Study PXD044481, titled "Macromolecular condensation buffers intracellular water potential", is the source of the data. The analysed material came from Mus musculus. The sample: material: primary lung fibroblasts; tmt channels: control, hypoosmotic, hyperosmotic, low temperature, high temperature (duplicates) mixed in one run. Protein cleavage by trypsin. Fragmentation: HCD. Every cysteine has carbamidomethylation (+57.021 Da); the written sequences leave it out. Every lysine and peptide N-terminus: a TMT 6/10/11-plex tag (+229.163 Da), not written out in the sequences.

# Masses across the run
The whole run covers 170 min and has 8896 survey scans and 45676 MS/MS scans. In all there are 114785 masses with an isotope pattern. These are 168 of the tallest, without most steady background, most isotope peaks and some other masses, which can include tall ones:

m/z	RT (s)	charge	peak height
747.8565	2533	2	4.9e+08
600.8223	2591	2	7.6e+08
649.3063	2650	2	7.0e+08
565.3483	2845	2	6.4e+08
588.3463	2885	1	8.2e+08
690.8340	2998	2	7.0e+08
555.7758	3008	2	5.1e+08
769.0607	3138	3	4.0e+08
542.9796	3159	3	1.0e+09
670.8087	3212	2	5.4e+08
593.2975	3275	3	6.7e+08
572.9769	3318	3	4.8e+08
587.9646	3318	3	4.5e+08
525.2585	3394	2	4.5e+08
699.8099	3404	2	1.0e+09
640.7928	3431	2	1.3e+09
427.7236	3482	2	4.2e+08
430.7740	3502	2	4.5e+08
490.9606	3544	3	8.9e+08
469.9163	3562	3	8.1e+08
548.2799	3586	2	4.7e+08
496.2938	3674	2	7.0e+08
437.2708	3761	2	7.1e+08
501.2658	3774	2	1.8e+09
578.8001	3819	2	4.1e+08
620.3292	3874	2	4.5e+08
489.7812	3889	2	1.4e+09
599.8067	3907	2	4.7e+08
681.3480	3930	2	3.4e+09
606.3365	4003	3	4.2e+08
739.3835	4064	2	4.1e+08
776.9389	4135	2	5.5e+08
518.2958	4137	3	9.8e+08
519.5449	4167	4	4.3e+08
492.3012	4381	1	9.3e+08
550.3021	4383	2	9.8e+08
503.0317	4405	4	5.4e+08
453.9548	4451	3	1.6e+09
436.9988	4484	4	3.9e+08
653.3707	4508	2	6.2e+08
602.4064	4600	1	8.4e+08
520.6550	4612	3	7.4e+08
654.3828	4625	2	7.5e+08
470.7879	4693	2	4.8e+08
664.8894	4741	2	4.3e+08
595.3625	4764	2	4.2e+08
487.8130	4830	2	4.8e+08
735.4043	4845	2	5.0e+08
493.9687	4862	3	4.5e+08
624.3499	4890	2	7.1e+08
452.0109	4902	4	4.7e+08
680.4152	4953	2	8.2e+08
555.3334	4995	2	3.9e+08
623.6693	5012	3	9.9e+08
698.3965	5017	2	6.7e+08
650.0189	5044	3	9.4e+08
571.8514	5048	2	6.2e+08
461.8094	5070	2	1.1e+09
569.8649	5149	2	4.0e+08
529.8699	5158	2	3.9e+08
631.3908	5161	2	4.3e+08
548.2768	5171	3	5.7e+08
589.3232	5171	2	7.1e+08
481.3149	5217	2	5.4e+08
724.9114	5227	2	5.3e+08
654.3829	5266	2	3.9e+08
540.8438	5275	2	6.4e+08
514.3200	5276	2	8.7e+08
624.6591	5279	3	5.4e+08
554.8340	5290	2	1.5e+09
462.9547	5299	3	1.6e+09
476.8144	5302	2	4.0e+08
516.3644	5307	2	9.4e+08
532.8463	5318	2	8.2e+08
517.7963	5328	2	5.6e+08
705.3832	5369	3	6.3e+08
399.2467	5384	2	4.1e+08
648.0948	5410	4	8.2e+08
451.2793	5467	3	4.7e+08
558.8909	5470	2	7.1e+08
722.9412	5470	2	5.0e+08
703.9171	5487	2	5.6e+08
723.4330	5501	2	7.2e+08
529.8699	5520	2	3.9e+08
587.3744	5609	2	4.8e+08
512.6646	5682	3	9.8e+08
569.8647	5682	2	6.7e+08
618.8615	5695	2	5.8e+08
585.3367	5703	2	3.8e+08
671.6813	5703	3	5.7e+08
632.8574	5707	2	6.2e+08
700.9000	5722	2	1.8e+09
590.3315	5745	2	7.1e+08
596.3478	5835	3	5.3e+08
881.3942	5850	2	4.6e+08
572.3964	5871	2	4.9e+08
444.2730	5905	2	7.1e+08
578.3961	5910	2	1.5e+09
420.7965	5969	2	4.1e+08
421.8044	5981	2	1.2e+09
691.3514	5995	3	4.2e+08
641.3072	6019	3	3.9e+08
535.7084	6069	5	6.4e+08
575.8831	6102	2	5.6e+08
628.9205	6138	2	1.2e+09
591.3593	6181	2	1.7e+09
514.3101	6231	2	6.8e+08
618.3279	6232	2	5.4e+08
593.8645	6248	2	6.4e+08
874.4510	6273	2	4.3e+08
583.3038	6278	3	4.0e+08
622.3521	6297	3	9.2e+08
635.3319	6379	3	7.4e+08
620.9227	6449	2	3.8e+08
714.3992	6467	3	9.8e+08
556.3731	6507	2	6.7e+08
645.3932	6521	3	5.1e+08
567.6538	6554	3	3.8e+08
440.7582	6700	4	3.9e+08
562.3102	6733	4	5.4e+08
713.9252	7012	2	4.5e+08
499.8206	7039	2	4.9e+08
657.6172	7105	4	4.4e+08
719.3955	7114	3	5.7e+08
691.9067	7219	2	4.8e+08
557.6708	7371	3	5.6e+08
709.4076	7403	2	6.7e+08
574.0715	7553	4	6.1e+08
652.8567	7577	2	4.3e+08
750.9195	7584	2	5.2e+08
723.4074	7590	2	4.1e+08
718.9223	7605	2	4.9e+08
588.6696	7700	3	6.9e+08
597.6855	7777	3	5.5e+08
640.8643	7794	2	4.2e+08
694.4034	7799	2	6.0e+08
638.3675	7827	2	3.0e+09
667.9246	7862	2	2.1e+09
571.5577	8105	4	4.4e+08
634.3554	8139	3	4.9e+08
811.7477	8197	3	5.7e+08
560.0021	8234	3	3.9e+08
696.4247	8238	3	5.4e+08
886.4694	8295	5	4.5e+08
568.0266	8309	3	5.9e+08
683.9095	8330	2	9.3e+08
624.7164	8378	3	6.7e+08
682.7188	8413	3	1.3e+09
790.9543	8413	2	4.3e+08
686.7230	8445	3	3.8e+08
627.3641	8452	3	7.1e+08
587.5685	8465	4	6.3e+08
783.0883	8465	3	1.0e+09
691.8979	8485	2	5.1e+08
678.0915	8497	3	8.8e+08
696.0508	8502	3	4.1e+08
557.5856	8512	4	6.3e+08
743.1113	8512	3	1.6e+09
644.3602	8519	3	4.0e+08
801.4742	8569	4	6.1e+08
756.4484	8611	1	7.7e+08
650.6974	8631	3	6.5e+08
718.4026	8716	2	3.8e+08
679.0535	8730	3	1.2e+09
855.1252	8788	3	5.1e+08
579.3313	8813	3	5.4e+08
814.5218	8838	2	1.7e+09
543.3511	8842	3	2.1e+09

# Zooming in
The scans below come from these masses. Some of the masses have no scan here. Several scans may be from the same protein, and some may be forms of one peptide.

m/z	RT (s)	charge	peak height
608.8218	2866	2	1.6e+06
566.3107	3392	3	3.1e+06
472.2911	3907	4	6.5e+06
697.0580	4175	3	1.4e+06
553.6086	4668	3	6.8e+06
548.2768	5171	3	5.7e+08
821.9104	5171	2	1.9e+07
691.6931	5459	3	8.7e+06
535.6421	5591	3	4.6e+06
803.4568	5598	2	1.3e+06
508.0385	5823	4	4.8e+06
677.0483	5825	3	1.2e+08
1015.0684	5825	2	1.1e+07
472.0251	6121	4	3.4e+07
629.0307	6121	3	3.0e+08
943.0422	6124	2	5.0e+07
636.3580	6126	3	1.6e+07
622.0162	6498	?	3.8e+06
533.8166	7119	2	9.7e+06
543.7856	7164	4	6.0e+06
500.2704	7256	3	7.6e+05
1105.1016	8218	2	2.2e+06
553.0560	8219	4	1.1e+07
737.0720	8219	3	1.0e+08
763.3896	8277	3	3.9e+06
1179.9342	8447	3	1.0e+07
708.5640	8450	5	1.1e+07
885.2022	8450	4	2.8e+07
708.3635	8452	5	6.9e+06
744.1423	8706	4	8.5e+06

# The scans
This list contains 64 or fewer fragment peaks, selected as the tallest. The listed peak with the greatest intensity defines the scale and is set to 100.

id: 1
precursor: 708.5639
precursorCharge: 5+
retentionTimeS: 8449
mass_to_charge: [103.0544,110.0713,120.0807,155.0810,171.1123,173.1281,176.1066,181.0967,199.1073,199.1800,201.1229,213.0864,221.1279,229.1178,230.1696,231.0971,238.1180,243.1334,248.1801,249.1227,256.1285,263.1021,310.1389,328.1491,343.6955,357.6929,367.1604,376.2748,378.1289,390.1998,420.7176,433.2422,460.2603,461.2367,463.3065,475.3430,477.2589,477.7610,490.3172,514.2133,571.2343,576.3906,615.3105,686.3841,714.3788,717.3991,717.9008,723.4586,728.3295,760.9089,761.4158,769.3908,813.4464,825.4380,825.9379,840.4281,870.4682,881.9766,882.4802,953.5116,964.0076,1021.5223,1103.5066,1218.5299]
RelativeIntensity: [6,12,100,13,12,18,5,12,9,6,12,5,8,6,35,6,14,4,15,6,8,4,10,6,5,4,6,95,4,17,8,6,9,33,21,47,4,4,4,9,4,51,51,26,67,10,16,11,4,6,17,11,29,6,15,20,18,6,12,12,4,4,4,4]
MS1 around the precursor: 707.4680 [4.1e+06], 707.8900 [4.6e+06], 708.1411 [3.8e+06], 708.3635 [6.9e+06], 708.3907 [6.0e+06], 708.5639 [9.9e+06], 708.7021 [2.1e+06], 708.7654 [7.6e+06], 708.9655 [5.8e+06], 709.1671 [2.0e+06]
Rank 1: CAPGVVGPTEADIDFDIIRNDNDTFTVK as its M+1 isotope, 90%
Protein: Filamin-A (Flna, Q8BTM8)
Assignments: imm(F) = 120.0807, int. PG = 155.0810, int. PT-CO = 171.1123, int. TV-CO = 173.1281, int. PT-H2O = 181.0967, int. PT = 199.1073, int. TV = 201.1229, int. TE-H2O = 213.0864, int. TF-CO = 221.1279, int. DI = 229.1178, intact tag = 230.1696, int. TE = 231.0971, int. GPT-H2O = 238.1180, int. TF = 249.1227, int. GPT = 256.1285, int. DF = 263.1021, int. PTE-H2O = 310.1389, int. PTE = 328.1491, y(1)+ = 376.2748, int. DFD = 378.1289, b(1)+ = 390.1998, a(2)+ = 433.2422, b(2)+ = 461.2367, y(2)+ = 475.3430, int. PTEAD = 514.2133, y(3)+ = 576.3906, b(4)+ = 615.3105, a(5)+ = 686.3841, b(5)+ = 714.3788, y(4)+ = 723.4586, b(6)+ = 813.4464, b(7)+ = 870.4682, y(14)++ = 964.0076, y(15)++ = 1021.5223

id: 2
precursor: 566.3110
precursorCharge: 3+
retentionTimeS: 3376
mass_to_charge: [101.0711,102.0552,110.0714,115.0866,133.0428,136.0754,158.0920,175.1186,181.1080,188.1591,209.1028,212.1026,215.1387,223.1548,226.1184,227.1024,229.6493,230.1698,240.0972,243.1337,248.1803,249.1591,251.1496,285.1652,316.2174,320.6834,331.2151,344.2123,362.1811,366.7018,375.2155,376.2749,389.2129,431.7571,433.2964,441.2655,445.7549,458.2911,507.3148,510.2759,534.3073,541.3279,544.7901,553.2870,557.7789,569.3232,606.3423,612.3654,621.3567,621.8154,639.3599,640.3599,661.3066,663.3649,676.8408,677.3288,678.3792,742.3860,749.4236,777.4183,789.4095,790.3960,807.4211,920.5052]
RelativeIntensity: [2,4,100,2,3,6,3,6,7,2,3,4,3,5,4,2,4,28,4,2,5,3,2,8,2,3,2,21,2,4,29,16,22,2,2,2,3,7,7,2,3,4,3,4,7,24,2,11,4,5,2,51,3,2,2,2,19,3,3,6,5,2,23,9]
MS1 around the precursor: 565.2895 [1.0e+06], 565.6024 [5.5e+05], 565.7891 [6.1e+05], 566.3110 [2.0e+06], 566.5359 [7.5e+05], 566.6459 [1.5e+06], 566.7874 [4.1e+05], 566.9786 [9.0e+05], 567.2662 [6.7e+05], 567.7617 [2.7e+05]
Rank 1: NPQAHIEGNMK, 99%
Protein: GDP-mannose 4,6 dehydratase (Gmds, Q8K0C9)
Assignments: imm(Q) = 101.0711, imm(E) = 102.0552, imm(H) = 110.0714, int. AH-CO = 181.1080, int. AH = 209.1028, int. IE-CO = 215.1387, int. HI-CO = 223.1548, int. PQ = 226.1184, intact tag = 230.1698, int. IE = 243.1337, int. HI = 251.1496, a(1)+ = 316.2174, b(1)+ = 344.2123, y(1)+ = 376.2749, b(5)++ = 389.2129, b(2)+ = 441.2655, b(6)++ = 445.7549, y(2)+ = 507.3148, b(7)++ = 510.2759, a(3)+ = 541.3279, b(3)+ = 569.3232, a(4)+ = 612.3654, y(3)+ = 621.3567, b(4)+ = 640.3599, y(4)+ = 678.3792, a(5)+ = 749.4236, b(5)+ = 777.4183, y(5)-H2O+ = 789.4095, y(5)-NH3+ = 790.3960, y(5)+ = 807.4211, y(6)+ = 920.5052

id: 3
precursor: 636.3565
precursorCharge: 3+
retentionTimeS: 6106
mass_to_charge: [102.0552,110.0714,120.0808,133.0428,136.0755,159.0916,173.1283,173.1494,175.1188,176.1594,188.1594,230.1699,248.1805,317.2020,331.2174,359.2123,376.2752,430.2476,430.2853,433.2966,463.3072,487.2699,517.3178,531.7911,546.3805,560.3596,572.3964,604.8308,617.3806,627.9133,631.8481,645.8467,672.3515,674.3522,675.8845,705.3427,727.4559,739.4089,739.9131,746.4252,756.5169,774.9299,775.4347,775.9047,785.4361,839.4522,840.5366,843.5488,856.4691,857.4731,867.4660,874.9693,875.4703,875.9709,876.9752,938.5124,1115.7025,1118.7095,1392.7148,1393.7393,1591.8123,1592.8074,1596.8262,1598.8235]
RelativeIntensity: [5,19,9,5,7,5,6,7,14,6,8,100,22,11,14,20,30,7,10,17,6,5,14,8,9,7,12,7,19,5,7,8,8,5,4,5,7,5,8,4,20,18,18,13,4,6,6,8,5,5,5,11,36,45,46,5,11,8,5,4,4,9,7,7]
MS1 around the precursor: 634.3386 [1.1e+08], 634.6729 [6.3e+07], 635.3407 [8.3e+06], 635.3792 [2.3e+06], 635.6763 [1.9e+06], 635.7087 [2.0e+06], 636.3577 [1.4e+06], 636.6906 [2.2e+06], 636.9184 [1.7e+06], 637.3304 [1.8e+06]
Rank 1: EAGAGGLAIAVEGPSK + a sodium ion in place of a proton (+21.982 Da) (site open), 90%
Protein: Filamin-A (Flna, Q8BTM8)
Assignments: imm(E) = 102.0552, intact tag = 230.1699, a(1)+ = 331.2174, b(1)+ = 359.2123, y(1)+ = 376.2752, b(2)+ = 430.2476, y(2)+ = 463.3072, b(3)+ = 487.2699, y(3)+ = 560.3596, y(4)+ = 617.3806, b(6)+ = 672.3515, y(14)++ = 739.4089, y(14)++ M+1 = 739.9131, y(15)++ = 774.9299, y(15)++ M+1 = 775.4347, b(7)+ = 785.4361, b(8)+ = 856.4691, b(8)+ M+1 = 857.4731, y(6)+ = 867.4660, y(7)+ = 938.5124

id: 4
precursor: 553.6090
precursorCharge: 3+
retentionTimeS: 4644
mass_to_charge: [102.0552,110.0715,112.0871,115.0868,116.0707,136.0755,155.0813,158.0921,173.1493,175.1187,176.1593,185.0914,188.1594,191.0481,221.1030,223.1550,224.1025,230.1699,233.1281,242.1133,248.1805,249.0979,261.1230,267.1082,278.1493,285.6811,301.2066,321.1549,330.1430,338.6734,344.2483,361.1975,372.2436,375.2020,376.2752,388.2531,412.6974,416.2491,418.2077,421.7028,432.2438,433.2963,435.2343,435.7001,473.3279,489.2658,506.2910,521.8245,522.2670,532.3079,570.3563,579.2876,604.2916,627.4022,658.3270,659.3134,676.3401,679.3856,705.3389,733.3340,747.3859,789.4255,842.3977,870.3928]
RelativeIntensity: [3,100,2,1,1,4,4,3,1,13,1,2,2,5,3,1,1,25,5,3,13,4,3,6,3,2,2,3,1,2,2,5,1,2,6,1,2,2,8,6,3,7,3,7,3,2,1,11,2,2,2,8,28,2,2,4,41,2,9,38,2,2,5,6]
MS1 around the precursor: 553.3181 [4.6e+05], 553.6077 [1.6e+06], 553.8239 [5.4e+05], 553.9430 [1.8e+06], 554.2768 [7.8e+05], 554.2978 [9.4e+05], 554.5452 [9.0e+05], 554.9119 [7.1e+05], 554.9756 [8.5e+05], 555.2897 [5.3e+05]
Rank 1: W[Oxidation]GDEHIPGSPYR, 75%
Protein: Filamin-A (Flna, Q8BTM8), if the peptide is right
Assignments: imm(E) = 102.0552, imm(H) = 110.0715, imm(R-NH3) = 112.0871, imm(Y) = 136.0755, int. PG = 155.0813, y(1)-NH3+ = 158.0921, y(1)+ = 175.1187, int. SP = 185.0914, int. PGS-H2O = 224.1025, intact tag = 230.1699, int. PY-CO = 233.1281, int. PGS = 242.1133, int. EH-H2O = 249.0979, int. PY = 261.1230, int. EH = 267.1082, y(2)-NH3+ = 321.1549, y(6)++ = 338.6734, y(3)-NH3+ = 418.2077, b(1)+ = 432.2438, y(3)+ = 435.2343, b(5)++ = 435.7001, b(2)+ = 489.2658, y(4)+ = 522.2670, y(5)+ = 579.2876, b(3)+ = 604.2916, y(6)-H2O+ = 658.3270, y(6)-NH3+ = 659.3134, y(6)+ = 676.3401, a(4)+ = 705.3389, b(4)+ = 733.3340, y(7)+ = 789.4255, a(5)+ = 842.3977, b(5)+ = 870.3928

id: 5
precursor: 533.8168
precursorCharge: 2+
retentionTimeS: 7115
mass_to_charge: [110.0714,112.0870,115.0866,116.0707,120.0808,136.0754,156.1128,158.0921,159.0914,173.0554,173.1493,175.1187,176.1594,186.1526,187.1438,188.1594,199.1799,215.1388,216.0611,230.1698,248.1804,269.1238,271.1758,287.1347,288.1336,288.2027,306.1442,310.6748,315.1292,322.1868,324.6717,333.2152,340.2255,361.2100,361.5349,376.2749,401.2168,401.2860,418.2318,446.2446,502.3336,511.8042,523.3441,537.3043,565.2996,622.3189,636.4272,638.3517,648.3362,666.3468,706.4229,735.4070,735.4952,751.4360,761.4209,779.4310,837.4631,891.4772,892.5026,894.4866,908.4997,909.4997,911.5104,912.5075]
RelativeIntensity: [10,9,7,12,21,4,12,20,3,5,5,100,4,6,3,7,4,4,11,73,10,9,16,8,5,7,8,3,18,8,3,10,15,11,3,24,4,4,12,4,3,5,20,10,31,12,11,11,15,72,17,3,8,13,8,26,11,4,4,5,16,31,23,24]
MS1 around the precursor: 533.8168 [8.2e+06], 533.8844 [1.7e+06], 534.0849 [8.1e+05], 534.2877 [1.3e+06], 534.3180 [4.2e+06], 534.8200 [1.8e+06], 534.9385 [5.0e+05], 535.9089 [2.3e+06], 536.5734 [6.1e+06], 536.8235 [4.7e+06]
Rank 1: MGFTILR, 99%
Protein: Rho GTPase-activating protein 10 (Arhgap10, Q6Y5D8)
Assignments: imm(R-NH3) = 112.0870, imm(F) = 120.0808, y(1)-NH3+ = 158.0921, y(1)+ = 175.1187, int. TI-CO = 187.1438, int. TI = 215.1388, intact tag = 230.1698, y(2)-NH3+ = 271.1758, int. GFT-H2O = 288.1336, y(2)+ = 288.2027, int. GFT = 306.1442, a(1)+ = 333.2152, b(1)+ = 361.2100, y(3)+ = 401.2860, b(2)+ = 418.2318, y(4)+ = 502.3336, a(3)+ = 537.3043, b(3)+ = 565.2996, a(4)+ = 638.3517, b(4)-H2O+ = 648.3362, b(4)+ = 666.3468, y(6)+ = 706.4229, a(5)+ = 751.4360, b(5)-H2O+ = 761.4209, b(5)+ = 779.4310

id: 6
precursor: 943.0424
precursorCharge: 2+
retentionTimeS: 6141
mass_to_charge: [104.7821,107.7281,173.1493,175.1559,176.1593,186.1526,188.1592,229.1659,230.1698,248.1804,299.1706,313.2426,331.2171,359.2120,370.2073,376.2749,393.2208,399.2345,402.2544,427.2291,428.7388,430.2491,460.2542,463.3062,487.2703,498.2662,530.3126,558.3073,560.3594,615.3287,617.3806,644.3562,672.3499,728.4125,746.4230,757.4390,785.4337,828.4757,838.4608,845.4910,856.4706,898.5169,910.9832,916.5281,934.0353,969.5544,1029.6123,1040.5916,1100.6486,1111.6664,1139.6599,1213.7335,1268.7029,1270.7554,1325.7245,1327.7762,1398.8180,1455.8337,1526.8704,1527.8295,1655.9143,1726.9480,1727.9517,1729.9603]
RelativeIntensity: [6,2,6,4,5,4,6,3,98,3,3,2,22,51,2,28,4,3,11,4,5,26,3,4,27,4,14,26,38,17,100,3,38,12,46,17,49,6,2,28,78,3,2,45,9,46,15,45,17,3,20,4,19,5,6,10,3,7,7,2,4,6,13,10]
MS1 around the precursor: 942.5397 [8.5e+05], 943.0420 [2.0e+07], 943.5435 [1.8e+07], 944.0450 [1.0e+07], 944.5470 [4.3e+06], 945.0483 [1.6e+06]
Compared with scan 3, this peptide measures about 21.98 Da lighter. Recurring here: that scan's b(3)+, b(6)+, b(7)+, b(8)+, y(1)+, y(2)+, y(3)+ and y(4)+. Shifted by that mass: scan 3's y(6)+ to 845.4910, y(7)+ to 916.5281.
Rank 1: EAGAGGLAIAVEGPSK, 99%
Protein: Filamin-A (Flna, Q8BTM8)
Assignments: intact tag = 230.1698, int. AGGL = 299.1706, a(1)+ = 331.2171, b(1)+ = 359.2120, y(1)+ = 376.2749, a(2)+ = 402.2544, b(2)+ = 430.2491, y(2)+ = 463.3062, b(3)+ = 487.2703, a(4)+ = 530.3126, b(4)+ = 558.3073, y(3)+ = 560.3594, b(5)+ = 615.3287, y(4)+ = 617.3806, a(6)+ = 644.3562, b(6)+ = 672.3499, y(5)+ = 746.4230, a(7)+ = 757.4390, b(7)+ = 785.4337, a(8)+ = 828.4757, b(8)-H2O+ = 838.4608, y(6)+ = 845.4910, b(8)+ = 856.4706, y(7)-H2O+ = 898.5169, y(7)+ = 916.5281, prec-H2O++ = 934.0353, b(9)+ = 969.5544, y(8)+ = 1029.6123, b(10)+ = 1040.5916, y(9)+ = 1100.6486, a(11)+ = 1111.6664, b(11)+ = 1139.6599, y(10)+ = 1213.7335, b(12)+ = 1268.7029, y(11)+ = 1270.7554, b(13)+ = 1325.7245, y(12)+ = 1327.7762, y(13)+ = 1398.8180, y(14)+ = 1455.8337, y(15)+ = 1526.8704

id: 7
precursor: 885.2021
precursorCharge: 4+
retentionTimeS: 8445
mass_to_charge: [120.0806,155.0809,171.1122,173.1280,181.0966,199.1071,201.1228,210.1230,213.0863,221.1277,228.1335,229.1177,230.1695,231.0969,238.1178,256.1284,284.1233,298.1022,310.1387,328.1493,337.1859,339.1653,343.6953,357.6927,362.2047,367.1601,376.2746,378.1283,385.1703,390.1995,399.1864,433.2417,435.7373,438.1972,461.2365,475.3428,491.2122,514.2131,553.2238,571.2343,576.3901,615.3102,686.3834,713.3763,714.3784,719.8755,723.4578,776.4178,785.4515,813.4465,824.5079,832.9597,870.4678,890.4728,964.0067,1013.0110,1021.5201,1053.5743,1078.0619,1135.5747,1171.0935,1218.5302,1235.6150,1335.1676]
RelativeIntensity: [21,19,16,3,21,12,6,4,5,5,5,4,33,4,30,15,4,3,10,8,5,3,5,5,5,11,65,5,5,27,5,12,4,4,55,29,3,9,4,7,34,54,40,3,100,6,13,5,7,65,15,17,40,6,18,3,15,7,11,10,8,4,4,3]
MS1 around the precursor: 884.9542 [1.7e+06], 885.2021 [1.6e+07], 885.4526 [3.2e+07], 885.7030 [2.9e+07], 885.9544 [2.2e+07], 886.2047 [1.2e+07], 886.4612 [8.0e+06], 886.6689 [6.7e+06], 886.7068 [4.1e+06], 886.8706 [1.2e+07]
Rank 1: CAPGVVGPTEADIDFDIIRNDNDTFTVK, 99%
Protein: Filamin-A (Flna, Q8BTM8)
Assignments: imm(F) = 120.0806, int. PG = 155.0809, int. PT-CO = 171.1122, int. TV-CO = 173.1280, int. PT-H2O = 181.0966, int. PT = 199.1071, int. TV = 201.1228, int. TE-H2O = 213.0863, int. DI = 229.1177, intact tag = 230.1695, int. TE = 231.0969, int. GPT-H2O = 238.1178, int. GPT = 256.1284, int. PTE-H2O = 310.1387, int. PTE = 328.1493, a(1)+ = 362.2047, y(1)+ = 376.2746, int. DFD = 378.1283, int. GPTE = 385.1703, b(1)+ = 390.1995, int. PTEA = 399.1864, a(2)+ = 433.2417, b(2)+ = 461.2365, y(2)+ = 475.3428, int. DIDF = 491.2122, int. PTEAD = 514.2131, y(3)+ = 576.3901, b(4)+ = 615.3102, a(5)+ = 686.3834, b(5)+ = 714.3784, y(10)++ = 719.8755, y(4)+ = 723.4578, y(11)++ = 776.4178, a(6)+ = 785.4515, b(6)+ = 813.4465, y(5)+ = 824.5079, y(12)++ = 832.9597, b(7)+ = 870.4678, y(13)++ = 890.4728, y(14)++ = 964.0067, y(15)-NH3++ = 1013.0110, y(15)++ = 1021.5201, y(7)+ = 1053.5743, y(16)++ = 1078.0619, y(17)++ = 1135.5747, y(18)++ = 1171.0935, y(19)++ = 1235.6150

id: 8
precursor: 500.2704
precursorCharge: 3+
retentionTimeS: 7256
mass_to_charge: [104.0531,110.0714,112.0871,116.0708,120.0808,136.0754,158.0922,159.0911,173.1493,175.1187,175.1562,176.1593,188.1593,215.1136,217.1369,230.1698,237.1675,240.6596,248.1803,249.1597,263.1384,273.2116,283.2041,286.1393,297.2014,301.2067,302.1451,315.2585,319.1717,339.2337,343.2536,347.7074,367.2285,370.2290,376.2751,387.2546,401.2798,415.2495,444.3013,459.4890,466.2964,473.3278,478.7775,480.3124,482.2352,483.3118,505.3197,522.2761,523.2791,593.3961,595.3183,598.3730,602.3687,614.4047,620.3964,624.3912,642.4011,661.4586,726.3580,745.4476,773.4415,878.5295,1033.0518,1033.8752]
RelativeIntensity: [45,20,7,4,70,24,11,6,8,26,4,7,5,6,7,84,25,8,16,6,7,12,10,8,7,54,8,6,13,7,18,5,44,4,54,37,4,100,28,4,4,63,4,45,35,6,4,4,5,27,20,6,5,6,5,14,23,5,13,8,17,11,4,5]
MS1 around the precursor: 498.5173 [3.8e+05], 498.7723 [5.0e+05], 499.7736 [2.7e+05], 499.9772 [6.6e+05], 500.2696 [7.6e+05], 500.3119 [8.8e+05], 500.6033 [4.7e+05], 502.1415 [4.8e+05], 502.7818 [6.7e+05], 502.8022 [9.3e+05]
Rank 1: LTPTMMLYSGR, 99%
Protein: Branched-chain alpha-ketoacid dehydrogenase kinase (Bckdk, O55028)
Assignments: imm(M) = 104.0531, imm(R-NH3) = 112.0871, imm(Y) = 136.0754, y(1)-NH3+ = 158.0922, y(1)+ = 175.1187, y(2)-NH3+ = 215.1136, intact tag = 230.1698, y(3)-NH3+ = 302.1451, a(1)+ = 315.2585, y(3)+ = 319.1717, b(1)+ = 343.2536, b(2)+ = 444.3013, y(4)+ = 482.2352, y(5)+ = 595.3183, a(4)+ = 614.4047, b(4)-H2O+ = 624.3912, b(4)+ = 642.4011, y(6)+ = 726.3580, a(5)+ = 745.4476, b(5)+ = 773.4415

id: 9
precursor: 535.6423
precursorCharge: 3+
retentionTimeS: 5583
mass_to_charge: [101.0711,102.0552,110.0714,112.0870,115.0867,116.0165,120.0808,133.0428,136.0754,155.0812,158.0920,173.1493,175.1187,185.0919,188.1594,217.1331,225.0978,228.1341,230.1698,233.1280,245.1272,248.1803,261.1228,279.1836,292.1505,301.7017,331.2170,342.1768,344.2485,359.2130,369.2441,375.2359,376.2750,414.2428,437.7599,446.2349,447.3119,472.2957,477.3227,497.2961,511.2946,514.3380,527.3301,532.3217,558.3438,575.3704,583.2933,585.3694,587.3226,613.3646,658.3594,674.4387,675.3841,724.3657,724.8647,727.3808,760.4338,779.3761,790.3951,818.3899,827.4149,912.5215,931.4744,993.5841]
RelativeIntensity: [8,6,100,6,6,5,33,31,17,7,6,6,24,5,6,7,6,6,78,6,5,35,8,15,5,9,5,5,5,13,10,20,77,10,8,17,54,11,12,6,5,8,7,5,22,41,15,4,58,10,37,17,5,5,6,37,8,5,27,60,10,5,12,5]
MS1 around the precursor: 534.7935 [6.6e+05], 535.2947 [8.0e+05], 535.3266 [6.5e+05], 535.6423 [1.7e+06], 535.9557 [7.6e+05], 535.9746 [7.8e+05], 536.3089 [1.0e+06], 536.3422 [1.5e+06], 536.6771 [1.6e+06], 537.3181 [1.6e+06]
Rank 1: EIDACIVQAK, 99%
Protein: Receptor expression-enhancing protein 4 (Reep4, Q8K072)
Assignments: imm(Q) = 101.0711, imm(E) = 102.0552, imm(C(cam)) = 133.0428, intact tag = 230.1698, a(1)+ = 331.2170, b(1)+ = 359.2130, y(1)+ = 376.2750, y(2)+ = 447.3119, b(2)+ = 472.2957, y(3)-NH3+ = 558.3438, y(3)+ = 575.3704, b(3)+ = 587.3226, b(4)+ = 658.3594, y(4)+ = 674.4387, a(5)+ = 790.3951, b(5)+ = 818.3899, b(6)+ = 931.4744

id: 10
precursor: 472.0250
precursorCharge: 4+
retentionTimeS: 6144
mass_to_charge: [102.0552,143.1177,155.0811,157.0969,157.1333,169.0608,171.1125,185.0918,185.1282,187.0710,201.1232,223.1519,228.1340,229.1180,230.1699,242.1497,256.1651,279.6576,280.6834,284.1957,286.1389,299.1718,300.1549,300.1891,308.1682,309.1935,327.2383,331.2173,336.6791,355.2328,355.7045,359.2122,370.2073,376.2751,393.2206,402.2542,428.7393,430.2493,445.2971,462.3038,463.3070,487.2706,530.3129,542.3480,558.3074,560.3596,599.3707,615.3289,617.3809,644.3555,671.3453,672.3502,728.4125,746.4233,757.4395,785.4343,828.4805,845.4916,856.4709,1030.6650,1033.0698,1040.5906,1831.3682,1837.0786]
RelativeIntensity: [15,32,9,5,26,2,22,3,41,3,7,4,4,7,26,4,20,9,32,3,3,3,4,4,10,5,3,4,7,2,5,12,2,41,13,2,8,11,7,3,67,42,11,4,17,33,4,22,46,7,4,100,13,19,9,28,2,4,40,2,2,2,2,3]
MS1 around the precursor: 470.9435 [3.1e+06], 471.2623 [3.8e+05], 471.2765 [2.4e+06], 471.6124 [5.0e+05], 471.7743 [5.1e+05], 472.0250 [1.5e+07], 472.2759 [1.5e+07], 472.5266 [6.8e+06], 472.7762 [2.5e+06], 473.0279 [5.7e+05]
The same neutral mass as scan 6, at another charge and at about the same time. Recurring here: that scan's b(8)+, b(10)+, y(1)+, y(2)+, y(3)+, y(4)+, y(5)+ and y(6)+.
Rank 1: EAGAGGLAIAVEGPSK, 99%
Protein: Filamin-A (Flna, Q8BTM8)
Assignments: imm(E) = 102.0552, int. GL-CO = 143.1177, int. GP = 155.0811, int. PS-CO = 157.0969, int. LA-CO = 157.1333, int. EG-H2O = 169.0608, int. GL = 171.1125, int. PS = 185.0918, int. LA = 185.1282, int. EG = 187.0710, int. VE-CO = 201.1232, y(2)-H2O++ = 223.1519, int. GGL = 228.1340, int. VE = 229.1180, intact tag = 230.1699, int. GLA = 242.1497, int. AIA = 256.1651, y(3)++ = 280.6834, int. IAV = 284.1957, int. VEG = 286.1389, int. AGGL = 299.1718, int. AVE = 300.1549, y(4)-H2O++ = 300.1891, y(4)++ = 309.1935, a(1)+ = 331.2173, int. GLAI = 355.2328, b(1)+ = 359.2122, y(1)+ = 376.2751, a(2)+ = 402.2542, b(2)+ = 430.2493, y(2)-H2O+ = 445.2971, y(2)+ = 463.3070, b(3)+ = 487.2706, a(4)+ = 530.3129, y(3)-H2O+ = 542.3480, b(4)+ = 558.3074, y(3)+ = 560.3596, y(4)-H2O+ = 599.3707, b(5)+ = 615.3289, y(4)+ = 617.3809, a(6)+ = 644.3555, b(6)+ = 672.3502, y(5)+ = 746.4233, a(7)+ = 757.4395, b(7)+ = 785.4343, a(8)+ = 828.4805, y(6)+ = 845.4916, b(8)+ = 856.4709, b(10)+ = 1040.5906

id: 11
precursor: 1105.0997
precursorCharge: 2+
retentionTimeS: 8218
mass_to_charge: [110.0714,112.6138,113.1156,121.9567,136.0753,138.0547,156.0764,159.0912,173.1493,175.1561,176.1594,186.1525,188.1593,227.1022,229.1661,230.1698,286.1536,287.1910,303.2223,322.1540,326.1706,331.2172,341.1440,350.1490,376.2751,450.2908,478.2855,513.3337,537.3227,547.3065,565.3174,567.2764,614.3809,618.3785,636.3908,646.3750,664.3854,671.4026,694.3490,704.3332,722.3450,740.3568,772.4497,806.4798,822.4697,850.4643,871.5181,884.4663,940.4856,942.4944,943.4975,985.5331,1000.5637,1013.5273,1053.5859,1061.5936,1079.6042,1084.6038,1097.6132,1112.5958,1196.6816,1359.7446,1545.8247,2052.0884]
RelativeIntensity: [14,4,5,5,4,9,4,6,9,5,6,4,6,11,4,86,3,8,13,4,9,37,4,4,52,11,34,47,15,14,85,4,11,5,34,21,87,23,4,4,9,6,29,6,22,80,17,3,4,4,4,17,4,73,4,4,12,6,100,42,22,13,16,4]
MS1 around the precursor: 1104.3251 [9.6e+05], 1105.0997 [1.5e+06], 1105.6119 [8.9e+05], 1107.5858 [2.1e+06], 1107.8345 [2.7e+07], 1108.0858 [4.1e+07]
Rank 1: TFSVWYVPEVTGTHK, 90%
Protein: Filamin-A (Flna, Q8BTM8)
Assignments: imm(H) = 110.0714, imm(Y) = 136.0753, imm(W) = 159.0912, int. PE = 227.1022, intact tag = 230.1698, int. VW = 286.1536, a(1)+ = 303.2223, int. WY-CO = 322.1540, int. VPE = 326.1706, b(1)+ = 331.2172, int. WY = 350.1490, y(1)+ = 376.2751, a(2)+ = 450.2908, b(2)+ = 478.2855, y(2)+ = 513.3337, a(3)+ = 537.3227, b(3)-H2O+ = 547.3065, b(3)+ = 565.3174, y(3)+ = 614.3809, a(4)+ = 636.3908, b(4)-H2O+ = 646.3750, b(4)+ = 664.3854, y(4)+ = 671.4026, y(5)+ = 772.4497, a(5)+ = 822.4697, b(5)+ = 850.4643, y(6)+ = 871.5181, a(6)+ = 985.5331, y(7)+ = 1000.5637, b(6)+ = 1013.5273, y(8)-H2O+ = 1079.6042, a(7)+ = 1084.6038, y(8)+ = 1097.6132, b(7)+ = 1112.5958, y(9)+ = 1196.6816, y(10)+ = 1359.7446, y(11)+ = 1545.8247

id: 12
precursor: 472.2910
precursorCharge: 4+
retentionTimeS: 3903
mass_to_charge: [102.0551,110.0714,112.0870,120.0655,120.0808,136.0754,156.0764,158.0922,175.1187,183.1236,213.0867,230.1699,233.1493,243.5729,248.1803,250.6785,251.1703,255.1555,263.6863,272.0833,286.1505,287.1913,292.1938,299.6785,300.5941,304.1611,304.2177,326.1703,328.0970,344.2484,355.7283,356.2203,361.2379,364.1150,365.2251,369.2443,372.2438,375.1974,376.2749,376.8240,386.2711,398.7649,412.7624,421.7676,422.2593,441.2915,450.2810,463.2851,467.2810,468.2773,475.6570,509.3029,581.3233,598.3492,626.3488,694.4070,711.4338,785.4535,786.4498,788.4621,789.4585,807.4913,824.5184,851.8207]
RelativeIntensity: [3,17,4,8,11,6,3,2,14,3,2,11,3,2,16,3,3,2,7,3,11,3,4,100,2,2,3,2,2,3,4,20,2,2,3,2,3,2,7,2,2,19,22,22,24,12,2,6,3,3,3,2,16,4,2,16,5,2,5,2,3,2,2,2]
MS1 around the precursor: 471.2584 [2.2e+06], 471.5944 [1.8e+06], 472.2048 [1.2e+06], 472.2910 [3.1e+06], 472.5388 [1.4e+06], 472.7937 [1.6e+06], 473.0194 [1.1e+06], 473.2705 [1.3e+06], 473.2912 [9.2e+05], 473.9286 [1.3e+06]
Rank 1: none found

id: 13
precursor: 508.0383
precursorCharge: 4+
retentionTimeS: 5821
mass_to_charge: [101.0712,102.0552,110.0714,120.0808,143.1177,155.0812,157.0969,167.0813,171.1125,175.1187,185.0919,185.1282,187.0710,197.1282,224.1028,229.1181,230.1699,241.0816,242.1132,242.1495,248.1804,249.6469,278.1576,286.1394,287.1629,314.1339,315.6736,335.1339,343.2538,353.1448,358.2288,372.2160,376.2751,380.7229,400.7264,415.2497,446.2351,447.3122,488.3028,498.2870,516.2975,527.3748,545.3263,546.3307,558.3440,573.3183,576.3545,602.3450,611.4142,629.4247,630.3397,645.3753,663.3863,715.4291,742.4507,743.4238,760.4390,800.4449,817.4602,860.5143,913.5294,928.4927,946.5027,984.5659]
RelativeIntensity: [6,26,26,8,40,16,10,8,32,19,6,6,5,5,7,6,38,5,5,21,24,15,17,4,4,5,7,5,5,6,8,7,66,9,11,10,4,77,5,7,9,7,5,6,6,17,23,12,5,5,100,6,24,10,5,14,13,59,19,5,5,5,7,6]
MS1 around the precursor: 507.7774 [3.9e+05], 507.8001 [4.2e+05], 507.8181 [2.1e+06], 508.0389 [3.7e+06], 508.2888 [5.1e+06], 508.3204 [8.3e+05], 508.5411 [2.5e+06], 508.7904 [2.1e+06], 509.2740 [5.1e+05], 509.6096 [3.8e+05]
Rank 1: GAGTGGLGLAVEGPSEAK, 99%
Protein: Filamin-A (Flna, Q8BTM8)
Assignments: imm(E) = 102.0552, int. GL-CO = 143.1177, int. GP = 155.0812, int. PS-CO = 157.0969, int. PS-H2O = 167.0813, int. GL = 171.1125, int. PS = 185.0919, int. LA = 185.1282, int. EG = 187.0710, int. GPS-H2O = 224.1028, int. VE = 229.1181, intact tag = 230.1699, int. GPS = 242.1132, int. GLA = 242.1495, int. VEG = 286.1394, int. PSE = 314.1339, b(2)+ = 358.2288, y(1)+ = 376.2751, y(5)++ = 380.7229, b(3)+ = 415.2497, y(2)+ = 447.3122, a(4)+ = 488.3028, b(4)-H2O+ = 498.2870, b(4)+ = 516.2975, a(5)+ = 545.3263, y(3)-H2O+ = 558.3440, b(5)+ = 573.3183, y(3)+ = 576.3545, a(6)+ = 602.3450, b(6)+ = 630.3397, y(4)-H2O+ = 645.3753, y(4)+ = 663.3863, a(7)+ = 715.4291, b(7)+ = 743.4238, y(5)+ = 760.4390, b(8)+ = 800.4449, y(6)+ = 817.4602, b(9)+ = 913.5294, y(7)-H2O+ = 928.4927, y(7)+ = 946.5027, b(10)+ = 984.5659

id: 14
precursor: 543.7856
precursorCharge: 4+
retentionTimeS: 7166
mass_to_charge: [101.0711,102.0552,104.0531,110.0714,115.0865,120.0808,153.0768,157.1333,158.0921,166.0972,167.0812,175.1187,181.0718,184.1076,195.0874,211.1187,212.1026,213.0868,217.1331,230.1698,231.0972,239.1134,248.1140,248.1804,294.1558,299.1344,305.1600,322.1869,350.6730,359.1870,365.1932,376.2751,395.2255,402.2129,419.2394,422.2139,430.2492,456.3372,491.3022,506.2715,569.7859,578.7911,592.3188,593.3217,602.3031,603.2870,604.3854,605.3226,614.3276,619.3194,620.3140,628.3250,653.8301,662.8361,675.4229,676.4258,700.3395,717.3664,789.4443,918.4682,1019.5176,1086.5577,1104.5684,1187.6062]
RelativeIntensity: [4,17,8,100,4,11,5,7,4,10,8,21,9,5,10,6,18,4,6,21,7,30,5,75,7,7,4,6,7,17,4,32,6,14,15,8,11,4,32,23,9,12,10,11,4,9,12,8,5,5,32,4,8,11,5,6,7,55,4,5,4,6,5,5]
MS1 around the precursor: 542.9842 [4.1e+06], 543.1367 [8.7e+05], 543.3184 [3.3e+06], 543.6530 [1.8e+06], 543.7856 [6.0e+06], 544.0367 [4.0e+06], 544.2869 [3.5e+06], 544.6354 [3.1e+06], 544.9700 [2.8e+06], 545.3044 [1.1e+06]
Rank 1: HTAMVSWGGVSIPNSPFR, 90%
Protein: Filamin-A (Flna, Q8BTM8)
Assignments: imm(M) = 104.0531, imm(H) = 110.0714, imm(F) = 120.0808, y(1)-NH3+ = 158.0921, y(1)+ = 175.1187, int. PN-CO = 184.1076, int. PN = 212.1026, intact tag = 230.1698, int. PNS = 299.1344, y(2)-NH3+ = 305.1600, y(2)+ = 322.1869, y(6)-NH3++ = 350.6730, y(6)++ = 359.1870, y(3)-NH3+ = 402.2129, y(3)+ = 419.2394, y(4)+ = 506.2715, b(9)-H2O++ = 569.7859, b(9)++ = 578.7911, y(5)-H2O+ = 602.3031, y(5)-NH3+ = 603.2870, b(10)-H2O++ = 619.3194, y(5)+ = 620.3140, b(10)++ = 628.3250, b(11)-H2O++ = 662.8361, y(6)-NH3+ = 700.3395, y(6)+ = 717.3664, prec++ = 1086.5577

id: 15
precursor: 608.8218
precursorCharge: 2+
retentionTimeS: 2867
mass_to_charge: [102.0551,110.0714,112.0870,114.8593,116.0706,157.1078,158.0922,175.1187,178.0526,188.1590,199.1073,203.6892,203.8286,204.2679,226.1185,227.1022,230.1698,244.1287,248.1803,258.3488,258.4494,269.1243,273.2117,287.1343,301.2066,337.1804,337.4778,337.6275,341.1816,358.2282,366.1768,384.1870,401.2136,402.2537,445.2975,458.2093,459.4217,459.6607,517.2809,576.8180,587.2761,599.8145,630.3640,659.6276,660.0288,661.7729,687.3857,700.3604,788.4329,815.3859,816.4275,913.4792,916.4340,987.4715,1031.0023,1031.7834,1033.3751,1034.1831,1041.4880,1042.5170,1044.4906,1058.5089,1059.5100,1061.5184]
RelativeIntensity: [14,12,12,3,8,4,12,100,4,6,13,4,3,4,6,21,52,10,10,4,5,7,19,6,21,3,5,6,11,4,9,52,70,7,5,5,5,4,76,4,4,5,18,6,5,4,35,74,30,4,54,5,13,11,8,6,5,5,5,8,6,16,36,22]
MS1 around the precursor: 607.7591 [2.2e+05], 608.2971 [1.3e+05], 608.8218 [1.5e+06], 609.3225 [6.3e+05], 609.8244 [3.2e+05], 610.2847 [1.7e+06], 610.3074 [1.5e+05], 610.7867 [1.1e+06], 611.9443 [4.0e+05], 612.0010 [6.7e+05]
Rank 1: ATDLGEPER, 99%
Protein: TSC22 domain family protein 1 (Tsc22d1, P62500)
Assignments: imm(E) = 102.0551, imm(R-NH3) = 112.0870, y(1)-H2O+ = 157.1078, y(1)-NH3+ = 158.0922, y(1)+ = 175.1187, int. EP-CO = 199.1073, int. EP = 227.1022, intact tag = 230.1698, a(1)+ = 273.2117, y(2)-NH3+ = 287.1343, b(1)+ = 301.2066, y(3)-NH3+ = 384.1870, y(3)+ = 401.2136, b(2)+ = 402.2537, b(3)+ = 517.2809, y(5)+ = 587.2761, prec-H2O++ = 599.8145, b(4)+ = 630.3640, b(5)+ = 687.3857, y(6)+ = 700.3604, a(6)+ = 788.4329, y(7)+ = 815.3859, b(6)+ = 816.4275, b(7)+ = 913.4792, y(8)+ = 916.4340, b(8)+ = 1042.5170

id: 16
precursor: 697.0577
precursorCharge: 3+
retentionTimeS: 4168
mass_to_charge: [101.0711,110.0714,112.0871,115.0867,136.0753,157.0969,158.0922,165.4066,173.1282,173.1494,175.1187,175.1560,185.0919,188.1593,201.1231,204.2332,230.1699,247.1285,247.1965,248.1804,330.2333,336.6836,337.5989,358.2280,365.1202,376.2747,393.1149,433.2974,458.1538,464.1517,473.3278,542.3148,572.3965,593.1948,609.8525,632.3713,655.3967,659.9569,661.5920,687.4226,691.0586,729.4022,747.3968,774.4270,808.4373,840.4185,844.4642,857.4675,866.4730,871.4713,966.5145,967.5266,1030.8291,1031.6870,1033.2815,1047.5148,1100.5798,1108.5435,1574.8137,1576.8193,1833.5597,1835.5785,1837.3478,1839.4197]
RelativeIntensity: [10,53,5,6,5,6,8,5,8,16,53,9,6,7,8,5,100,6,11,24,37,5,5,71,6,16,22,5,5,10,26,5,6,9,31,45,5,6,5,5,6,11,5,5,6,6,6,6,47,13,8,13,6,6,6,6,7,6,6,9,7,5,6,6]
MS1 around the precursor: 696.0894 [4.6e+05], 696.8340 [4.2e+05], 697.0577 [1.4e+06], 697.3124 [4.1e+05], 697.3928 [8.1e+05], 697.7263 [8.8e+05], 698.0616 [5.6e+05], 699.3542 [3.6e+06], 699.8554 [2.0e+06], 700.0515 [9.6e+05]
Rank 1: QPSITDNKDGTVTVR, 99%
Protein: Filamin-A (Flna, Q8BTM8)
Assignments: imm(Q) = 101.0711, imm(R-NH3) = 112.0871, int. PS-CO = 157.0969, y(1)-NH3+ = 158.0922, int. SI-CO = 173.1282, y(1)+ = 175.1187, int. PS = 185.0919, int. SI = 201.1231, intact tag = 230.1699, a(1)+ = 330.2333, b(1)+ = 358.2280, b(3)+ = 542.3148, y(9)++ = 609.8525, y(6)+ = 632.3713, b(4)+ = 655.3967, prec-H2O+++ = 691.0586, b(9)++ = 729.4022, y(7)+ = 747.3968, y(12)++ = 774.4270, b(11)++ = 808.4373, y(14)-H2O++ = 857.4675, y(14)++ = 866.4730, b(6)+ = 871.4713

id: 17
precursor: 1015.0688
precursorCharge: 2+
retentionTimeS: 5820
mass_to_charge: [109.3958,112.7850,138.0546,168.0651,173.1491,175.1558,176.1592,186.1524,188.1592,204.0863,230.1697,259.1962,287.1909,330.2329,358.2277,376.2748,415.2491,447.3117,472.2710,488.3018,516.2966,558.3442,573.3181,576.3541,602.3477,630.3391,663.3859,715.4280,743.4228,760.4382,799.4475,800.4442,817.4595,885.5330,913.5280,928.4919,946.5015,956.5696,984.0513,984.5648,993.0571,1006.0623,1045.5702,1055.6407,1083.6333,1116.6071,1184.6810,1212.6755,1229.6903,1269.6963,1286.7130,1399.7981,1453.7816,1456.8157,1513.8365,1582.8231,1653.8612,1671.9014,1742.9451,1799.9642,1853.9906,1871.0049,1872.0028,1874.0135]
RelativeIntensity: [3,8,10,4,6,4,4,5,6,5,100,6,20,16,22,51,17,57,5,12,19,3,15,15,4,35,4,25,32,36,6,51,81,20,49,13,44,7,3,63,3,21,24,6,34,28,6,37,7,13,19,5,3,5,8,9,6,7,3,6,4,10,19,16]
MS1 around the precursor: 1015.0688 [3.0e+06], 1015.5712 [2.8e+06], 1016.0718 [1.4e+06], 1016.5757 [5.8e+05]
The same neutral mass as scan 13, in a different charge state and at about the same time. Recurring here: scan 13's b(10)+, y(1)+, y(2)+, y(3)+, y(4)+, y(5)+, y(6)+ and y(7)+.
Rank 1: GAGTGGLGLAVEGPSEAK, 99%
Protein: Filamin-A (Flna, Q8BTM8)
Assignments: intact tag = 230.1697, a(1)+ = 259.1962, b(1)+ = 287.1909, a(2)+ = 330.2329, b(2)+ = 358.2277, y(1)+ = 376.2748, b(3)+ = 415.2491, y(2)+ = 447.3117, a(4)+ = 488.3018, b(4)+ = 516.2966, y(3)-H2O+ = 558.3442, b(5)+ = 573.3181, y(3)+ = 576.3541, a(6)+ = 602.3477, b(6)+ = 630.3391, y(4)+ = 663.3859, a(7)+ = 715.4280, b(7)+ = 743.4228, y(5)+ = 760.4382, y(6)-H2O+ = 799.4475, b(8)+ = 800.4442, y(6)+ = 817.4595, a(9)+ = 885.5330, b(9)+ = 913.5280, y(7)-H2O+ = 928.4919, y(7)+ = 946.5015, a(10)+ = 956.5696, b(10)+ = 984.5648, prec-H2O++ = 1006.0623, y(8)+ = 1045.5702, a(11)+ = 1055.6407, b(11)+ = 1083.6333, y(9)+ = 1116.6071, a(12)+ = 1184.6810, b(12)+ = 1212.6755, y(10)+ = 1229.6903, b(13)+ = 1269.6963, y(11)+ = 1286.7130, y(12)+ = 1399.7981, b(15)+ = 1453.7816, y(13)+ = 1456.8157, y(14)+ = 1513.8365, b(16)+ = 1582.8231, b(17)+ = 1653.8612, y(16)+ = 1671.9014, y(17)+ = 1742.9451

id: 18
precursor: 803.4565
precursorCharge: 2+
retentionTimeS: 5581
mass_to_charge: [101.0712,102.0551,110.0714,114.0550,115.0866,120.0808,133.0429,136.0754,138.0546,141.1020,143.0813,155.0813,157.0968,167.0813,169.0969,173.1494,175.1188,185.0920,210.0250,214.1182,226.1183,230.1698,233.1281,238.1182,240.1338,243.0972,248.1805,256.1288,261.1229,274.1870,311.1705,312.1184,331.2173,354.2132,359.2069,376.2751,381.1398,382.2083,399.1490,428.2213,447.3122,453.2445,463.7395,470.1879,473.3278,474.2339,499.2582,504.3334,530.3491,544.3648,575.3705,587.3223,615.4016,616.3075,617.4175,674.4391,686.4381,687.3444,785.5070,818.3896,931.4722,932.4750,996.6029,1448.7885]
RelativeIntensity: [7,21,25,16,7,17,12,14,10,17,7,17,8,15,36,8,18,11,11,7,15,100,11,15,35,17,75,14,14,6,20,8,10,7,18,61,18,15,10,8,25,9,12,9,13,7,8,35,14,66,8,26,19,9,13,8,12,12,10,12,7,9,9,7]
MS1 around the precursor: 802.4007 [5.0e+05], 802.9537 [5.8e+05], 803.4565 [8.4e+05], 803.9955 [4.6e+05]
Rank 1: EIDACIVQAK as its M+1 isotope, 99%
Protein: Receptor expression-enhancing protein 4 (Reep4, Q8K072)
Assignments: imm(Q) = 101.0712, imm(E) = 102.0551, imm(C(cam)) = 133.0429, intact tag = 230.1698, a(1)+ = 331.2173, y(1)+ = 376.2751, y(2)+ = 447.3122, y(3)+ = 575.3705, b(3)+ = 587.3223, y(4)+ = 674.4391, b(5)+ = 818.3896, b(6)+ = 931.4722, b(6)+ M+1 = 932.4750

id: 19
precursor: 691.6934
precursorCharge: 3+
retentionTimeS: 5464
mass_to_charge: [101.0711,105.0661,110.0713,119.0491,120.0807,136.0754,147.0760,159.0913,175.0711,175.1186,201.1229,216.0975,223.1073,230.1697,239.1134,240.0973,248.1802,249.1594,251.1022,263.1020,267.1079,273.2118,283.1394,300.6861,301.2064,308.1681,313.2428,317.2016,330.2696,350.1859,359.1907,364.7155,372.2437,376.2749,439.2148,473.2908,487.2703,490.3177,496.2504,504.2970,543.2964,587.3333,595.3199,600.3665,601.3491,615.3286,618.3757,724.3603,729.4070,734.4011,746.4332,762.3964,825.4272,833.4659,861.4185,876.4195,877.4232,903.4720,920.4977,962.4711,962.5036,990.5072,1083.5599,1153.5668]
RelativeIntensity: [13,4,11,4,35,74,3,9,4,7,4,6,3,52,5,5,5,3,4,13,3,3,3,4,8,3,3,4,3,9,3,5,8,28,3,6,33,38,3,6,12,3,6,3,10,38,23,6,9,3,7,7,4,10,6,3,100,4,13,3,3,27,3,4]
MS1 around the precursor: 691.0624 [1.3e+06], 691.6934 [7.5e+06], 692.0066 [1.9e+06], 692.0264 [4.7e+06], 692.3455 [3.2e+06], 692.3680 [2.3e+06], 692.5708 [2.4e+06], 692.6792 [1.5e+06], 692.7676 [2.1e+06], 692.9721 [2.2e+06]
Rank 1: AADQFDLYSSQQNK, 99%
Protein: UPF0461 protein C5orf24 homolog (Q80X32)
Assignments: imm(Q) = 101.0711, imm(F) = 120.0807, imm(Y) = 136.0754, int. SS-CO = 147.0760, int. SS = 175.0711, int. SQ = 216.0975, int. YS-CO = 223.1073, intact tag = 230.1697, int. YS = 251.1022, int. FD = 263.1020, a(1)+ = 273.2118, b(1)+ = 301.2064, b(2)+ = 372.2437, y(1)+ = 376.2749, y(2)-NH3+ = 473.2908, b(3)+ = 487.2703, y(2)+ = 490.3177, a(4)+ = 587.3333, y(3)-H2O+ = 600.3665, y(3)-NH3+ = 601.3491, b(4)+ = 615.3286, y(3)+ = 618.3757, y(4)-NH3+ = 729.4070, a(5)+ = 734.4011, y(4)+ = 746.4332, b(5)+ = 762.3964, y(5)+ = 833.4659, b(6)+ = 877.4232, y(6)-NH3+ = 903.4720, y(6)+ = 920.4977, b(7)+ = 990.5072, y(7)+ = 1083.5599, b(8)+ = 1153.5668
Likely interfering peptide: SPEPGQTWTHEVFSSR/3 at m/z 692.01, with y(1)+ = 175.1186, y(4)+ = 496.2504, b(3)+ = 543.2964, y(5)+ = 595.3199, y(6)+ = 724.3603, b(6)+ = 825.4272, y(7)+ = 861.4185, y(8)+ = 962.4711

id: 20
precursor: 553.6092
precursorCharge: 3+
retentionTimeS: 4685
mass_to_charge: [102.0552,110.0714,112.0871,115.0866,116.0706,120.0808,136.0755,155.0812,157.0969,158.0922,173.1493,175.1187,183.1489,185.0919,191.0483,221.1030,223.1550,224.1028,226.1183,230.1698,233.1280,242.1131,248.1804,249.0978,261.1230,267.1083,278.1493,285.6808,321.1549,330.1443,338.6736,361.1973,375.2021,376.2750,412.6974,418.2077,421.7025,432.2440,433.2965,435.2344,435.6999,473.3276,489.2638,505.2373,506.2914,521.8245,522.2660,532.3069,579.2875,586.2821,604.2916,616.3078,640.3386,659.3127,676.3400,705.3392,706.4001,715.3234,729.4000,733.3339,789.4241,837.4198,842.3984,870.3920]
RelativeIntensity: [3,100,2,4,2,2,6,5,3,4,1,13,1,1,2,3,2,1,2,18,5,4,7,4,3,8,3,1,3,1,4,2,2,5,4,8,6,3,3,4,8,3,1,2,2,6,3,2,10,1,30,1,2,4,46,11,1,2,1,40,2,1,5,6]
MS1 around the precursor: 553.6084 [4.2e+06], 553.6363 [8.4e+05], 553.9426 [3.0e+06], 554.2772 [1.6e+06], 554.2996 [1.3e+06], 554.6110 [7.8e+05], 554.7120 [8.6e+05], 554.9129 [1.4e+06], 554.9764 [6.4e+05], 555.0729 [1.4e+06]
Rank 1: W[Oxidation]GDEHIPGSPYR, 90%
Protein: Filamin-A (Flna, Q8BTM8)
Assignments: imm(E) = 102.0552, imm(H) = 110.0714, imm(R-NH3) = 112.0871, imm(Y) = 136.0755, int. PG = 155.0812, int. SP-CO = 157.0969, y(1)-NH3+ = 158.0922, y(1)+ = 175.1187, int. SP = 185.0919, int. PGS-H2O = 224.1028, intact tag = 230.1698, int. PY-CO = 233.1280, int. PGS = 242.1131, int. EH-H2O = 249.0978, int. PY = 261.1230, int. EH = 267.1083, y(2)-NH3+ = 321.1549, y(6)++ = 338.6736, y(3)-NH3+ = 418.2077, b(1)+ = 432.2440, y(3)+ = 435.2344, b(5)++ = 435.6999, b(2)+ = 489.2638, y(4)-NH3+ = 505.2373, y(4)+ = 522.2660, y(5)+ = 579.2875, b(3)-H2O+ = 586.2821, b(3)+ = 604.2916, y(6)-NH3+ = 659.3127, y(6)+ = 676.3400, a(4)+ = 705.3392, b(4)-H2O+ = 715.3234, b(4)+ = 733.3339, y(7)+ = 789.4241, a(5)+ = 842.3984, b(5)+ = 870.3920

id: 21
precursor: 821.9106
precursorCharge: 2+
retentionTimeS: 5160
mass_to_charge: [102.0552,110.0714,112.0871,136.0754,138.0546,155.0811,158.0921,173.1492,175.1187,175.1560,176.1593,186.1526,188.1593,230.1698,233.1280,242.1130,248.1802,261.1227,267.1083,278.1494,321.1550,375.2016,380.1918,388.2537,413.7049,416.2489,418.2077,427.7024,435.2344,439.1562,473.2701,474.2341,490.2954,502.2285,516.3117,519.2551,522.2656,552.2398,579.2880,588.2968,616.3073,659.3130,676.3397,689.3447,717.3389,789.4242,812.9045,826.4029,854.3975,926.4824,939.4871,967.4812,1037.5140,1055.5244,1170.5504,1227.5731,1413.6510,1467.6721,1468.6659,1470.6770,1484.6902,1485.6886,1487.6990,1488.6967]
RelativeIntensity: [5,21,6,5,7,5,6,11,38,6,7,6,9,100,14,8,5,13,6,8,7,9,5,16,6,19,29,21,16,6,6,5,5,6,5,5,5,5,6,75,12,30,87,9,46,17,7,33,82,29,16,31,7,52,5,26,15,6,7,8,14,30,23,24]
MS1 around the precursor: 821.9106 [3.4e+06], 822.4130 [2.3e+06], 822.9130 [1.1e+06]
Against scan 20, this peptide measures about 16.00 Da lighter. Shared peaks include scan 20's y(1)+, y(3)+, y(4)+, y(5)+, y(6)+ and y(7)+. Moved by the same mass: scan 20's b(1)+ to 416.2489, b(2)+ to 473.2701, b(3)+ to 588.2968, b(4)+ to 717.3389, b(5)+ to 854.3975.
Rank 1: WGDEHIPGSPYR, 99%
Protein: Filamin-A (Flna, Q8BTM8)
Assignments: imm(E) = 102.0552, imm(H) = 110.0714, imm(R-NH3) = 112.0871, imm(Y) = 136.0754, int. PG = 155.0811, y(1)-NH3+ = 158.0921, y(1)+ = 175.1187, intact tag = 230.1698, int. PY-CO = 233.1280, int. PGS = 242.1130, int. PY = 261.1227, int. EH = 267.1083, y(2)-NH3+ = 321.1550, int. EHI = 380.1918, a(1)+ = 388.2537, b(1)+ = 416.2489, y(3)-NH3+ = 418.2077, y(3)+ = 435.2344, int. GDEH = 439.1562, b(2)+ = 473.2701, int. PGSPY = 502.2285, y(9)-H2O++ = 519.2551, y(4)+ = 522.2656, y(5)+ = 579.2880, b(3)+ = 588.2968, y(6)-NH3+ = 659.3130, y(6)+ = 676.3397, a(4)+ = 689.3447, b(4)+ = 717.3389, y(7)+ = 789.4242, prec-H2O++ = 812.9045, a(5)+ = 826.4029, b(5)+ = 854.3975, y(8)+ = 926.4824, a(6)+ = 939.4871, b(6)+ = 967.4812, y(9)-H2O+ = 1037.5140, y(9)+ = 1055.5244, y(10)+ = 1170.5504, y(11)+ = 1227.5731

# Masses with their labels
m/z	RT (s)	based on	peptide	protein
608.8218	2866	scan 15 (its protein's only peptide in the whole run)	ATDLGEPER	Tsc22d1 (rests on one peptide)
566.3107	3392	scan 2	NPQAHIEGNMK	Gmds
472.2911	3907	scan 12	unassigned	-
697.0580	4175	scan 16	QPSITDNKDGTVTVR	Flna
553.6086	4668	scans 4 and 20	W[Oxidation]GDEHIPGSPYR	Flna
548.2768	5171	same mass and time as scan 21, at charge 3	WGDEHIPGSPYR	Flna
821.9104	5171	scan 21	WGDEHIPGSPYR	Flna
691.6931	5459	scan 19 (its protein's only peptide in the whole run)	AADQFDLYSSQQNK	UPF0461 protein C5orf24 homolog (Q80X32) (rests on one peptide)
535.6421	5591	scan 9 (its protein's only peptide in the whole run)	EIDACIVQAK	Reep4 (rests on one peptide)
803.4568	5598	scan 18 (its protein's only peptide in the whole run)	EIDACIVQAK as its M+1 isotope	Reep4 (rests on one peptide)
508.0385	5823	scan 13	GAGTGGLGLAVEGPSEAK	Flna
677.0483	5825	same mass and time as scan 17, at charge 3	GAGTGGLGLAVEGPSEAK	Flna
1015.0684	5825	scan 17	GAGTGGLGLAVEGPSEAK	Flna
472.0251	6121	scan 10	EAGAGGLAIAVEGPSK	Flna
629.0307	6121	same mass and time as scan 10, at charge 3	EAGAGGLAIAVEGPSK	Flna
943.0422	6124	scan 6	EAGAGGLAIAVEGPSK	Flna
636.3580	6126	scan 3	EAGAGGLAIAVEGPSK with a sodium ion in place of a proton (+21.982 Da) (unlocalised)	Flna
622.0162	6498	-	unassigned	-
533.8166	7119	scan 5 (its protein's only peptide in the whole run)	MGFTILR	Arhgap10 (rests on one peptide)
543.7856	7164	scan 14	HTAMVSWGGVSIPNSPFR	Flna
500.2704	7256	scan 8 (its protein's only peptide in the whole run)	LTPTMMLYSGR	Bckdk (rests on one peptide)
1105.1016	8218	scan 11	TFSVWYVPEVTGTHK	Flna
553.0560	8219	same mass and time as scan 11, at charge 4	TFSVWYVPEVTGTHK	Flna
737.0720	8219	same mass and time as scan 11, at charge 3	TFSVWYVPEVTGTHK	Flna
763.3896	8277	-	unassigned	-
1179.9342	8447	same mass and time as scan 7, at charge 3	CAPGVVGPTEADIDFDIIRNDNDTFTVK	Flna
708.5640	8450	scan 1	CAPGVVGPTEADIDFDIIRNDNDTFTVK as its M+1 isotope	Flna
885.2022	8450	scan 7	CAPGVVGPTEADIDFDIIRNDNDTFTVK	Flna
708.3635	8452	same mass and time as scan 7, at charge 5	CAPGVVGPTEADIDFDIIRNDNDTFTVK	Flna
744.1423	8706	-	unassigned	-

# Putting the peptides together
- Scans 1, 3, 6, 7, 10, 11, 13, 14, 16, 17, 20 and 21: 7 peptides of Filamin-A (Flna, Q8BTM8). These scans cover residues 341-355, 743-760, 810-837, 1382-1399, 1817-1831, 2265-2280 and 2632-2643 of its 2647 residues. Scan 4 may belong here too.